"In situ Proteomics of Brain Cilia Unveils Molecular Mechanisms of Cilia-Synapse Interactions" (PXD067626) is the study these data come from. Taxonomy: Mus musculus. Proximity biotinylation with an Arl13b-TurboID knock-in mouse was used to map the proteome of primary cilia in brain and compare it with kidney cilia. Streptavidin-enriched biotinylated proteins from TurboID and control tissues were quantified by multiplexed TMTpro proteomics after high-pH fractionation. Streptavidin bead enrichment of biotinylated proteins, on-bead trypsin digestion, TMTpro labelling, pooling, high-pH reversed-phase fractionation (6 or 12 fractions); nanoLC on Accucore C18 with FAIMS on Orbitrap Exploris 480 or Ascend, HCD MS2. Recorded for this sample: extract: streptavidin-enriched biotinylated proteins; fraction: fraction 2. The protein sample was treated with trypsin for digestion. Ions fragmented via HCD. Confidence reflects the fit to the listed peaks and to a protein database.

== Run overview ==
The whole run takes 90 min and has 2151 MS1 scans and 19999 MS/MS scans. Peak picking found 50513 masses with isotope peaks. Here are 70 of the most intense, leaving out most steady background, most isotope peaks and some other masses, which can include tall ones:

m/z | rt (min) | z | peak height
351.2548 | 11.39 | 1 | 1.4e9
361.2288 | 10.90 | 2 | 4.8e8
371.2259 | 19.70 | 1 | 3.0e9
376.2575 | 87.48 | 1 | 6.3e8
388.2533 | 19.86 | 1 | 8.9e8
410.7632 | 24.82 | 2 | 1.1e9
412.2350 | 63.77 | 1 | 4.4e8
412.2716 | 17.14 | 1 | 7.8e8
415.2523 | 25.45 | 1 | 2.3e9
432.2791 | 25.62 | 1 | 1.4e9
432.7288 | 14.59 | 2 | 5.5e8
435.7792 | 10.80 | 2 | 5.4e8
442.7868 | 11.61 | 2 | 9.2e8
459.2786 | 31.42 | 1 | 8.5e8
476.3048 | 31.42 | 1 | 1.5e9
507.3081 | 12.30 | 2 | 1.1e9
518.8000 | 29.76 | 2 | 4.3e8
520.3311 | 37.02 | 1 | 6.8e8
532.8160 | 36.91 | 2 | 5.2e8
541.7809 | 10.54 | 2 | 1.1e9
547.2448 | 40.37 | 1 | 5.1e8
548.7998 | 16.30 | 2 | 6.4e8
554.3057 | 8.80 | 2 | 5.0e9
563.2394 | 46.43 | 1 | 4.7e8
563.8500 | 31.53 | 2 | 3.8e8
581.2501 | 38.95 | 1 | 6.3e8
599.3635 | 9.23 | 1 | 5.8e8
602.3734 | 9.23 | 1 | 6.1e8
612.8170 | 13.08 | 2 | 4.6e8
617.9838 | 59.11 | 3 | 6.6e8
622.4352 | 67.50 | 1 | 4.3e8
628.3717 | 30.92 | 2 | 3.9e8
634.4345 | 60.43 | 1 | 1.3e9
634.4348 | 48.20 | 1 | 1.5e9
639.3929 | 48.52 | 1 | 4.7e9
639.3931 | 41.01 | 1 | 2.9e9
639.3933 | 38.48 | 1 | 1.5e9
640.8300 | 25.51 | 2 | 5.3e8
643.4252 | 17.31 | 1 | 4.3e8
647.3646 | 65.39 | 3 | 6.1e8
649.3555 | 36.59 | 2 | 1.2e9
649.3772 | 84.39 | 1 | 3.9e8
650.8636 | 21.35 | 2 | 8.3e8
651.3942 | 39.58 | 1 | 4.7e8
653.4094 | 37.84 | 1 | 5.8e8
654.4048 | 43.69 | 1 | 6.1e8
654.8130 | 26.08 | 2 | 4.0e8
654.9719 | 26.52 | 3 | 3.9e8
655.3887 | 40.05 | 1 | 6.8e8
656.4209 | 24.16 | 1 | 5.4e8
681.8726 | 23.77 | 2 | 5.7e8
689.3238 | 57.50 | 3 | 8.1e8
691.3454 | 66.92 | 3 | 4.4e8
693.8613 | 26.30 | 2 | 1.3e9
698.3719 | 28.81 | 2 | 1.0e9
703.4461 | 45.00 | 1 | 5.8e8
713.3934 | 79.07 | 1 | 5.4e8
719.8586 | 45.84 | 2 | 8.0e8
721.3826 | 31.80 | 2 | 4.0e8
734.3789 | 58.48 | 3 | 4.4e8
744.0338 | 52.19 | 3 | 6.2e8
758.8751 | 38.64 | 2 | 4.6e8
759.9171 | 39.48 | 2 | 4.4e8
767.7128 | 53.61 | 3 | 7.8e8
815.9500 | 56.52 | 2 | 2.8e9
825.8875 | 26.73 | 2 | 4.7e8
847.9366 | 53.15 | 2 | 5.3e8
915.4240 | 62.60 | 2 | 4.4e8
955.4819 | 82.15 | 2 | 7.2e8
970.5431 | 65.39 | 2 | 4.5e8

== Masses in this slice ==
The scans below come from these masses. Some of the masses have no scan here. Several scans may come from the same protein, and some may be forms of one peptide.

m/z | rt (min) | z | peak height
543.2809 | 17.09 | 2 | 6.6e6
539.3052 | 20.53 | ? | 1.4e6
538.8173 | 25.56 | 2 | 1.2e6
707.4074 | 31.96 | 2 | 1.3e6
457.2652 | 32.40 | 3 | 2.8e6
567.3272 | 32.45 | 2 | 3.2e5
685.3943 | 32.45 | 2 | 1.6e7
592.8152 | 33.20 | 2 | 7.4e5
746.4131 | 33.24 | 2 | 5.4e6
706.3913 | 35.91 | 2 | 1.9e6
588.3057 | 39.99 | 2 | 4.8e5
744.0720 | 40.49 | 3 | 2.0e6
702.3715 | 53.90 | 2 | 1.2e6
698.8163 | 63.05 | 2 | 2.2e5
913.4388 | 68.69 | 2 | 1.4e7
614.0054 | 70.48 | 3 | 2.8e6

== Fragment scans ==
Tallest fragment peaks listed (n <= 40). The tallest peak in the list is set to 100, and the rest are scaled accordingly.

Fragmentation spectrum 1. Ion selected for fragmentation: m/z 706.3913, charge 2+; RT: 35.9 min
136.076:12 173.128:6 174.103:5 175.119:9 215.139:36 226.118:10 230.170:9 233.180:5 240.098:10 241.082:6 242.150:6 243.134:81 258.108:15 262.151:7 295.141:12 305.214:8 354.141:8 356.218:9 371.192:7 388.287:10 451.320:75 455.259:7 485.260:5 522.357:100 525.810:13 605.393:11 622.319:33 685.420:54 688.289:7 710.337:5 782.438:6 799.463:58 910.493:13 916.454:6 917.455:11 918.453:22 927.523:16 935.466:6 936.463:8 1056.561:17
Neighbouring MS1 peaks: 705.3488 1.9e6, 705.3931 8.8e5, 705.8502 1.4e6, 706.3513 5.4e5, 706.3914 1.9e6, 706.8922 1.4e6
Peptide: IEIEQNYAK[TMTpro]
P(correct): 0.99
Close rivals: nothing close
Source protein: Formin-binding protein 1-like (Fnbp1l, Q8K012)
Peak assignments:
- immonium Y, 136.076
- a2, 215.139
- EQ-H2O internal, 240.098
- b2, 243.134
- EQ internal, 258.108
- whole tag, 305.214
- b3, 356.218
- IEQ internal, 371.192
- y1, 451.320
- b4, 485.260
- y2, 522.357
- y3, 685.420
- b6-NH3, 710.337
- y4-NH3, 782.438
- y4, 799.463
- y5-NH3, 910.493
- y5, 927.523
- y6, 1056.561

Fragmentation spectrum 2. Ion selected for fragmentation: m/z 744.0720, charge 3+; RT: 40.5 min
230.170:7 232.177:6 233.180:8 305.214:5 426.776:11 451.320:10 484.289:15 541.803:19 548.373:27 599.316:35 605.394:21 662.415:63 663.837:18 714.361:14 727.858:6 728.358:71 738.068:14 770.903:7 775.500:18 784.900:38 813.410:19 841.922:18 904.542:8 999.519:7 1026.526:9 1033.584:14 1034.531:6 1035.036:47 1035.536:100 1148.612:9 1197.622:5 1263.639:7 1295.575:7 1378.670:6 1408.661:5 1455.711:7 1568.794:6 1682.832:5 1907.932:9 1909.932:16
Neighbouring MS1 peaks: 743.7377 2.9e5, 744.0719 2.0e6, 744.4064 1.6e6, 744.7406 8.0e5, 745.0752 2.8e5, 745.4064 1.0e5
Peptide: [TMTpro]-K[TMTpro]DDDDEEIGGPK[TMTpro]
P(correct): 0.99
Close rivals: nothing close
Source protein: N-alpha-acetyltransferase 15, NatA auxiliary subunit (Naa15, Q80UM3)
Peak assignments:
- whole tag, 305.214
- b2²⁺, 426.776
- y1, 451.320
- b3²⁺, 484.289
- b4²⁺, 541.803
- y2, 548.373
- b5²⁺, 599.316
- y3, 605.394
- y4, 662.415
- b6²⁺, 663.837
- b7²⁺, 728.358
- parent-H2O³⁺, 738.068
- y5, 775.500
- b8²⁺, 784.900
- b9²⁺, 813.410
- b10²⁺, 841.922
- y6, 904.542
- y7, 1033.584
- y8, 1148.612
- b5, 1197.622
- y9, 1263.639
- y10, 1378.670
- b7, 1455.711
- b8, 1568.794
- b10, 1682.832

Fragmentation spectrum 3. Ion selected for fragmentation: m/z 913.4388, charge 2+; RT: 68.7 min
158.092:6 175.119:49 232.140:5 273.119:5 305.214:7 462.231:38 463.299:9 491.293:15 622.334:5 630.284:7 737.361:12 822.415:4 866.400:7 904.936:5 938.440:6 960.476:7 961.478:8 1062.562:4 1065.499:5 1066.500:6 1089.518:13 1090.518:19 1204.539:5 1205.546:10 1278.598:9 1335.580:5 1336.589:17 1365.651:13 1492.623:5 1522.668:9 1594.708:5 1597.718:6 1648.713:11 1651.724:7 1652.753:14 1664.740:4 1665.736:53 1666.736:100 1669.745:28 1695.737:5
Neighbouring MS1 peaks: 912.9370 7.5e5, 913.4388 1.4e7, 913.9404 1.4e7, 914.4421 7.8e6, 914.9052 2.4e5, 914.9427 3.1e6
Peptide: [TMTpro]-WMDEAQALDTADR
P(correct): 0.99
Close rivals: nothing close
Source protein: N-alpha-acetyltransferase 15, NatA auxiliary subunit (Naa15, Q80UM3)
Peak assignments:
- y1-NH3, 158.092
- y1, 175.119
- y2-NH3, 273.119
- whole tag, 305.214
- y4, 462.231
- a1, 463.299
- b1, 491.293
- b2, 622.334
- b3, 737.361
- b4, 866.400
- y9, 960.476
- y9 isotope, 961.478
- b6, 1065.499
- b6 isotope, 1066.500
- y10, 1089.518
- y11, 1204.539
- y12, 1335.580

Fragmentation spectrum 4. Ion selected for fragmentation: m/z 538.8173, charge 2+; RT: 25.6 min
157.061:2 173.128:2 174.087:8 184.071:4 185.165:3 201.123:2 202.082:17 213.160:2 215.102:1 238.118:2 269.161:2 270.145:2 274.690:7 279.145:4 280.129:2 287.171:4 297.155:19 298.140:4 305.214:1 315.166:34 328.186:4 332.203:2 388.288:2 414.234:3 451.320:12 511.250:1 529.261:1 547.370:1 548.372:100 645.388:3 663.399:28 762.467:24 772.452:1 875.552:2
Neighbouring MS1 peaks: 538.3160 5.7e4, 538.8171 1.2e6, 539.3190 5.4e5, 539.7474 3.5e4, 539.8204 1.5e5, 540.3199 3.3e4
Peptide: NSIVDPK[TMTpro]
P(correct): 0.99
Close rivals: nothing close
Source protein: 1-phosphatidylinositol 4,5-bisphosphate phosphodiesterase delta-1 (Plcd1, Q8R3B1)
Peak assignments:
- SI-CO internal, 173.128
- a2, 174.087
- b2-H2O, 184.071
- IV-CO internal, 185.165
- SI internal, 201.123
- b2, 202.082
- IV internal, 213.160
- VD internal, 215.102
- a3, 287.171
- b3-H2O, 297.155
- b3-NH3, 298.140
- whole tag, 305.214
- b3, 315.166
- IVD internal, 328.186
- b4, 414.234
- y1, 451.320
- b5-H2O, 511.250
- b5, 529.261
- y2, 548.372
- y3-H2O, 645.388
- y3, 663.399
- y4, 762.467
- y5, 875.552

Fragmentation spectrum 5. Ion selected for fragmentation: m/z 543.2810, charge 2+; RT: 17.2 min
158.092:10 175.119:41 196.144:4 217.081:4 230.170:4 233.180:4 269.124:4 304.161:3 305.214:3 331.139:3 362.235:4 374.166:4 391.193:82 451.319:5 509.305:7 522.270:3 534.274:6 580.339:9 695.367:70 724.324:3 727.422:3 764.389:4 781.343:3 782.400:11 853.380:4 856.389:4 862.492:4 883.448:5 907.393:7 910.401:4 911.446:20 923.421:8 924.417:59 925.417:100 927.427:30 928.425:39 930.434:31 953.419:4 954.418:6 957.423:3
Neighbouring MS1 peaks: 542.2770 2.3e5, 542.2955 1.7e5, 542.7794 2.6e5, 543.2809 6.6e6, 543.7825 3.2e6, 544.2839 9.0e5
Peptide: [TMTpro]-GFADSER
P(correct): 0.99
Close rivals: nothing close
Source protein: Formin-binding protein 1-like (Fnbp1l, Q8K012)
Peak assignments:
- y1-NH3, 158.092
- y1, 175.119
- SE internal, 217.081
- y2, 304.161
- whole tag, 305.214
- b1, 362.235
- y3-NH3, 374.166
- y3, 391.193
- b2, 509.305
- parent-H2O²⁺, 534.274
- b3, 580.339
- b4, 695.367
- y6, 724.324
- b5-H2O, 764.389
- b5, 782.400
- a6, 883.448
- b6, 911.446

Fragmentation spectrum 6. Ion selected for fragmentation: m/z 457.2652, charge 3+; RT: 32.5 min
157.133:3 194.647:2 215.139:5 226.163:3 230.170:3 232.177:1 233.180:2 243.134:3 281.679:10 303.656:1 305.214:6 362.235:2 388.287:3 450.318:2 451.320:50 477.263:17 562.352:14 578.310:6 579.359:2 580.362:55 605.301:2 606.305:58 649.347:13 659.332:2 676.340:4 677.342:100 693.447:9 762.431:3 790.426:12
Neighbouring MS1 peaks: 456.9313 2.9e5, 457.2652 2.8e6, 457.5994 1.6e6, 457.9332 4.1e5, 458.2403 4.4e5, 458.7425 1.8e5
Peptide: [TMTpro]-GDEAIEK[TMTpro]
P(correct): 0.75
Close rivals: [TMTpro]-GDEALEK[TMTpro], 0.25
Leucine and isoleucine cannot be told apart here.
Source protein: Actin-related protein 3 (Actr3, Q99JY9) (or a close relative)
Peak assignments for the first candidate:
- IE-CO internal, 215.139
- y1²⁺, 226.163
- IE internal, 243.134
- y2-H2O²⁺, 281.679
- whole tag, 305.214
- b1, 362.235
- y1, 451.320
- b2, 477.263
- y2-H2O, 562.352
- a3, 578.310
- y2, 580.362
- b3, 606.305
- a4, 649.347
- b4-H2O, 659.332
- b4, 677.342
- y3, 693.447
- a5, 762.431
- b5, 790.426

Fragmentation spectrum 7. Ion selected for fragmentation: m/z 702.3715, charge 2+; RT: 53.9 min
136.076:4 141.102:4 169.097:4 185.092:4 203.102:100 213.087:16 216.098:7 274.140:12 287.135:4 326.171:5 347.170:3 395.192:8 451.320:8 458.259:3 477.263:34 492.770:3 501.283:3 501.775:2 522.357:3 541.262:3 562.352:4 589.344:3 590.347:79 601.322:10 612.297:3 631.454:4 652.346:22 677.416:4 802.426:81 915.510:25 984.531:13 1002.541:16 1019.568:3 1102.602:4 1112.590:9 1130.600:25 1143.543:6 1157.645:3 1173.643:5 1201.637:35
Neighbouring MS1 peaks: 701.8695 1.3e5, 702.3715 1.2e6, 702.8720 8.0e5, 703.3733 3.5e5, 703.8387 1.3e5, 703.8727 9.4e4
Peptide: [TMTpro]-GDIPDLSQAPS
P(correct): 0.99
Close rivals: nothing close
Source protein: Phosphatidylinositol-binding clathrin assembly protein (Picalm, Q7M6Y3)
Peak assignments:
- AP-CO internal, 141.102
- AP internal, 169.097
- y2-H2O, 185.092
- y2, 203.102
- PD internal, 213.087
- SQ internal, 216.098
- y3, 274.140
- SQA internal, 287.135
- DIP internal, 326.171
- b2, 477.263
- PDLSQ internal, 541.262
- a3, 562.352
- b3, 590.347
- PDLSQA internal, 612.297
- b5, 802.426
- b6, 915.510
- b7-H2O, 984.531
- b7, 1002.541
- a8, 1102.602
- b8-H2O, 1112.590
- b8, 1130.600
- a9, 1173.643
- b9, 1201.637

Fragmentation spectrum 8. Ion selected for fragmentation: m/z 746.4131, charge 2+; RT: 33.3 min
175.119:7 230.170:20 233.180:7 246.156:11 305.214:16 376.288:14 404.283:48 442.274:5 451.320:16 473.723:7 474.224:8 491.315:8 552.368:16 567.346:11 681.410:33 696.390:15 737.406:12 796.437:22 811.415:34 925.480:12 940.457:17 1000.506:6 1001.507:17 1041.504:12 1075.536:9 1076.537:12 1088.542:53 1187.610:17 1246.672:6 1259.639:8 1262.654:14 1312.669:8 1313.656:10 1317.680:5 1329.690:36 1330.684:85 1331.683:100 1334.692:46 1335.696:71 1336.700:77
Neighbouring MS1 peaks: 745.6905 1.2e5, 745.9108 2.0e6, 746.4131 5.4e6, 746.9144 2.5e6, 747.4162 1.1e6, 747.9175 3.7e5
Peptide: [TMTpro]-VYEDETK[TMTpro]
P(correct): 0.99
Close rivals: nothing close
Source protein: Paralemmin-1 (Palm, Q9Z0P4)
Peak assignments:
- whole tag, 305.214
- a1, 376.288
- b1, 404.283
- y1, 451.320
- y2, 552.368
- b2, 567.346
- y3, 681.410
- b3, 696.390
- parent-H2O²⁺, 737.406
- y4, 796.437
- b4, 811.415
- y5, 925.480
- b5, 940.457
- b6, 1041.504
- y6, 1088.542

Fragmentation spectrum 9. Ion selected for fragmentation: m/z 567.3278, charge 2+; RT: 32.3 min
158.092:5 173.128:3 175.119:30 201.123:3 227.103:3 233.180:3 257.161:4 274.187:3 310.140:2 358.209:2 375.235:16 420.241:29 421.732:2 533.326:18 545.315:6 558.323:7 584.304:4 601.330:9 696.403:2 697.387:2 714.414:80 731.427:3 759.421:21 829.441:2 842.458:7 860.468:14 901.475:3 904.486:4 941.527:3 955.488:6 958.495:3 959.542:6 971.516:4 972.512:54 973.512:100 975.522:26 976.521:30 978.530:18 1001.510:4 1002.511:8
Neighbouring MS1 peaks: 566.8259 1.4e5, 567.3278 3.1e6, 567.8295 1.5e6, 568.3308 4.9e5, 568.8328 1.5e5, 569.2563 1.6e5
Peptide: [TMTpro]-DLPETVR
P(correct): 0.99
Close rivals: nothing close
Source protein: N-alpha-acetyltransferase 15, NatA auxiliary subunit (Naa15, Q80UM3)
Peak assignments:
- y1-NH3, 158.092
- TV-CO internal, 173.128
- y1, 175.119
- TV internal, 201.123
- PE internal, 227.103
- y2-NH3, 257.161
- y2, 274.187
- y3-NH3, 358.209
- y3, 375.235
- b1, 420.241
- b2, 533.326
- parent-H2O²⁺, 558.323
- y5-NH3, 584.304
- y5, 601.330
- y6-H2O, 696.403
- y6-NH3, 697.387
- y6, 714.414
- a4, 731.427
- b4, 759.421
- b5-H2O, 842.458
- b5, 860.468
- b6-H2O, 941.527
- b6, 959.542

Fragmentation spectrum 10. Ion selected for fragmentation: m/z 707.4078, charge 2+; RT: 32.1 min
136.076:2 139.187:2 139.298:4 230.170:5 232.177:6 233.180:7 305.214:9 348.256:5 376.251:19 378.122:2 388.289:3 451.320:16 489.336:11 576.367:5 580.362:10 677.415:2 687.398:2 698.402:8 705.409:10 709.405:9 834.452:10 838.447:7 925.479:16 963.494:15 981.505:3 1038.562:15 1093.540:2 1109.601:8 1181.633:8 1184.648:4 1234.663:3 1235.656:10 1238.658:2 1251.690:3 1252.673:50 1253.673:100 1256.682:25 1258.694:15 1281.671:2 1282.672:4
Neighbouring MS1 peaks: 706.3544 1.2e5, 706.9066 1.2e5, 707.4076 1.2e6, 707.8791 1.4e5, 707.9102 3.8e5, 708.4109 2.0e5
Peptide: [TMTpro]-ALSEEEK[TMTpro]
P(correct): 0.99
Close rivals: nothing close
Source protein: Importin-11 (Ipo11, Q8K2V6)
Peak assignments:
- whole tag, 305.214
- a1, 348.256
- b1, 376.251
- y1, 451.320
- b2, 489.336
- b3, 576.367
- y2, 580.362
- a4, 677.415
- b4-H2O, 687.398
- parent-H2O²⁺, 698.402
- b4, 705.409
- y3, 709.405
- b5, 834.452
- y4, 838.447
- y5, 925.479
- b6, 963.494
- y6, 1038.562

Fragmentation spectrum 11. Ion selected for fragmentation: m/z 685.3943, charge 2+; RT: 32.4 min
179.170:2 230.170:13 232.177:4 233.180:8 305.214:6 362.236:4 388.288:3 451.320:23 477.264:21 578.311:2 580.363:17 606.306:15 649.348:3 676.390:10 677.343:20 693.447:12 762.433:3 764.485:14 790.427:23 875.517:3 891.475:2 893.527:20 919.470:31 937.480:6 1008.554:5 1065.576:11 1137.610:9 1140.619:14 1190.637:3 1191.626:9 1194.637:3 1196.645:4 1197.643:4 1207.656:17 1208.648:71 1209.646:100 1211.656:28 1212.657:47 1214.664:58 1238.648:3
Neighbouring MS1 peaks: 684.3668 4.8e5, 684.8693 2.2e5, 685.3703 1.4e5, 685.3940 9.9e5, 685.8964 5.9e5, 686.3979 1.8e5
Peptide: [TMTpro]-GDEAIEK[TMTpro]
P(correct): 0.75
Close rivals: [TMTpro]-GDEALEK[TMTpro], 0.25
Leucine and isoleucine cannot be told apart here.
Source protein: Actin-related protein 3 (Actr3, Q99JY9) (or a close relative)
Peak assignments for the first candidate:
- whole tag, 305.214
- b1, 362.236
- y1, 451.320
- b2, 477.264
- a3, 578.311
- y2, 580.363
- b3, 606.306
- a4, 649.348
- parent-H2O²⁺, 676.390
- b4, 677.343
- y3, 693.447
- a5, 762.433
- y4, 764.485
- b5, 790.427
- y5-H2O, 875.517
- a6, 891.475
- y5, 893.527
- b6, 919.470
- y6, 1008.554

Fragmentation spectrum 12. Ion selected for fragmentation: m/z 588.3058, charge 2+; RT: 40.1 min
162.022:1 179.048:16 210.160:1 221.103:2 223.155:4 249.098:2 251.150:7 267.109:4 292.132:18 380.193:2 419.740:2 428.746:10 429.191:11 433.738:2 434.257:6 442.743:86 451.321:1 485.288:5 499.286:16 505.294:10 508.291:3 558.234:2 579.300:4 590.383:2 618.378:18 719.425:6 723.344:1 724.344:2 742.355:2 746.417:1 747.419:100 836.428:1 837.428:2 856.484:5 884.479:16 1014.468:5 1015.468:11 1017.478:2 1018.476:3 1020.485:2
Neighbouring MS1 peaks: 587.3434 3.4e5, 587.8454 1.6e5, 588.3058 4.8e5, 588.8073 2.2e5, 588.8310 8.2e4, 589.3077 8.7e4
Peptide: [TMTpro]-EALEHLC[Carbamidomethyl]
P(correct): 0.99
Close rivals: nothing close
Source protein: N-alpha-acetyltransferase 15, NatA auxiliary subunit (Naa15, Q80UM3)
Peak assignments:
- y1, 179.048
- HL-CO internal, 223.155
- EH-H2O internal, 249.098
- HL internal, 251.150
- EH internal, 267.109
- y2, 292.132
- LEH internal, 380.193
- y3, 429.191
- b5-H2O²⁺, 433.738
- b1, 434.257
- b5²⁺, 442.743
- b6²⁺, 499.286
- b2, 505.294
- y4, 558.234
- parent-H2O²⁺, 579.300
- a3, 590.383
- b3, 618.378
- a4, 719.425
- y6-H2O, 724.344
- y6, 742.355
- b4, 747.419
- a5, 856.484
- b5, 884.479

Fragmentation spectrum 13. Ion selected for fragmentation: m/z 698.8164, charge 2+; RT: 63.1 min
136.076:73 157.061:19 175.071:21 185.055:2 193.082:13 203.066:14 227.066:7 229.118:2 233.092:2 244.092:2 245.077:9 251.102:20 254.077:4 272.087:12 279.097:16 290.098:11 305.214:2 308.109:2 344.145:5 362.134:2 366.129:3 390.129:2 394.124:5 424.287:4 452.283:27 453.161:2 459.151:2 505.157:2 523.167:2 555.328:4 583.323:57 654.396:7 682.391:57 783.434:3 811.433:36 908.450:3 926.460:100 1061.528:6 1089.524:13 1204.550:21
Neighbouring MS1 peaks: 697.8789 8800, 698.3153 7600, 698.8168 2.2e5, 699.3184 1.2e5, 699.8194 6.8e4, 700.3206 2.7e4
Peptide: [TMTpro]-FMVEDYDSS
P(correct): 0.99
Close rivals: nothing close
Source protein: 1-phosphatidylinositol 4,5-bisphosphate phosphodiesterase delta-1 (Plcd1, Q8R3B1)
Peak assignments:
- immonium Y, 136.076
- y2-H2O, 175.071
- DS-H2O internal, 185.055
- y2, 193.082
- DS internal, 203.066
- ED-H2O internal, 227.066
- VE internal, 229.118
- ED internal, 245.077
- DY-CO internal, 251.102
- DY internal, 279.097
- y3-H2O, 290.098
- whole tag, 305.214
- y3, 308.109
- VED internal, 344.145
- YDS internal, 366.129
- DYD internal, 394.124
- a1, 424.287
- b1, 452.283
- y4-H2O, 453.161
- EDYD internal, 523.167
- a2, 555.328
- b2, 583.323
- a3, 654.396
- b3, 682.391
- a4, 783.434
- b4, 811.433
- b5-H2O, 908.450
- b5, 926.460
- a6, 1061.528
- b6, 1089.524
- b7, 1204.550

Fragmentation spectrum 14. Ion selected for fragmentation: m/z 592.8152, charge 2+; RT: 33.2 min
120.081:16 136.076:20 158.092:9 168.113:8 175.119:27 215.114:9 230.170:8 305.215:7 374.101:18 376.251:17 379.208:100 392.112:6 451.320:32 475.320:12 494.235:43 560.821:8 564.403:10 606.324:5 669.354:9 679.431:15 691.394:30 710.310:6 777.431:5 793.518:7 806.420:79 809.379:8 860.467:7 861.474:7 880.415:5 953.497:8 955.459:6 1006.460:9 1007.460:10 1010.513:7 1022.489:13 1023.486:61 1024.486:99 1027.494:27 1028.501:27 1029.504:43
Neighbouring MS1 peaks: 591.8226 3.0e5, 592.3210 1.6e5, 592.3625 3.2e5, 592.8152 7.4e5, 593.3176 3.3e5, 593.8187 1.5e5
Peptide: [TMTpro]-AVTDDFGR
P(correct): 0.99
Close rivals: nothing close
Source protein: Rab3 GTPase-activating protein non-catalytic subunit (Rab3gap2, Q8BMG7)
Peak assignments:
- immonium F, 120.081
- y1-NH3, 158.092
- y1, 175.119
- y2-NH3, 215.114
- whole tag, 305.215
- b1, 376.251
- y3, 379.208
- b2, 475.320
- y4, 494.235
- b4, 691.394
- y6, 710.310
- b5, 806.420
- y7, 809.379
- b6, 953.497
- b7, 1010.513

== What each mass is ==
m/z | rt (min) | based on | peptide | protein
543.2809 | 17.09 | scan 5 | [TMTpro]-GFADSER | Fnbp1l
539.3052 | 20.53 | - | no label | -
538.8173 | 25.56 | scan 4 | NSIVDPK[TMTpro] | Plcd1
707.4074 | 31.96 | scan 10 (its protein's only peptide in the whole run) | [TMTpro]-ALSEEEK[TMTpro] | Ipo11 (rests on one peptide)
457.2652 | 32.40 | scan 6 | [TMTpro]-GDEAIEK[TMTpro] (I or L uncertain) | Actr3 (or a close relative)
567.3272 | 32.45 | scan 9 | [TMTpro]-DLPETVR | Naa15
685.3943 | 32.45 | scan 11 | [TMTpro]-GDEAIEK[TMTpro] (I or L uncertain) | Actr3 (or a close relative)
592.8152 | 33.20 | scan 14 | [TMTpro]-AVTDDFGR | Rab3gap2
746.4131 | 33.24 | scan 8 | [TMTpro]-VYEDETK[TMTpro] | Palm
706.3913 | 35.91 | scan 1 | IEIEQNYAK[TMTpro] | Fnbp1l
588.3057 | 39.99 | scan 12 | [TMTpro]-EALEHLC[Carbamidomethyl] | Naa15
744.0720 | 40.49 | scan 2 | [TMTpro]-K[TMTpro]DDDDEEIGGPK[TMTpro] | Naa15
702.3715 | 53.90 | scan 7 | [TMTpro]-GDIPDLSQAPS | Picalm
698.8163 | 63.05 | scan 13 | [TMTpro]-FMVEDYDSS | Plcd1
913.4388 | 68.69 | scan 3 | [TMTpro]-WMDEAQALDTADR | Naa15
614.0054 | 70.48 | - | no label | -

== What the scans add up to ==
- Scans 1 and 5: 2 peptides of Formin-binding protein 1-like (Fnbp1l, Q8K012). These scans cover residues 36-44 and 232-238 of its 605 residues.
- Scans 2, 3, 9 and 12: 4 peptides of N-alpha-acetyltransferase 15, NatA auxiliary subunit (Naa15, Q80UM3). These scans cover residues 208-214, 430-442, 628-639 and 724-730 of its 865 residues.
- Scans 4 and 13: 2 peptides of 1-phosphatidylinositol 4,5-bisphosphate phosphodiesterase delta-1 (Plcd1, Q8R3B1). These scans cover residues 649-655 and 702-710 of its 756 residues.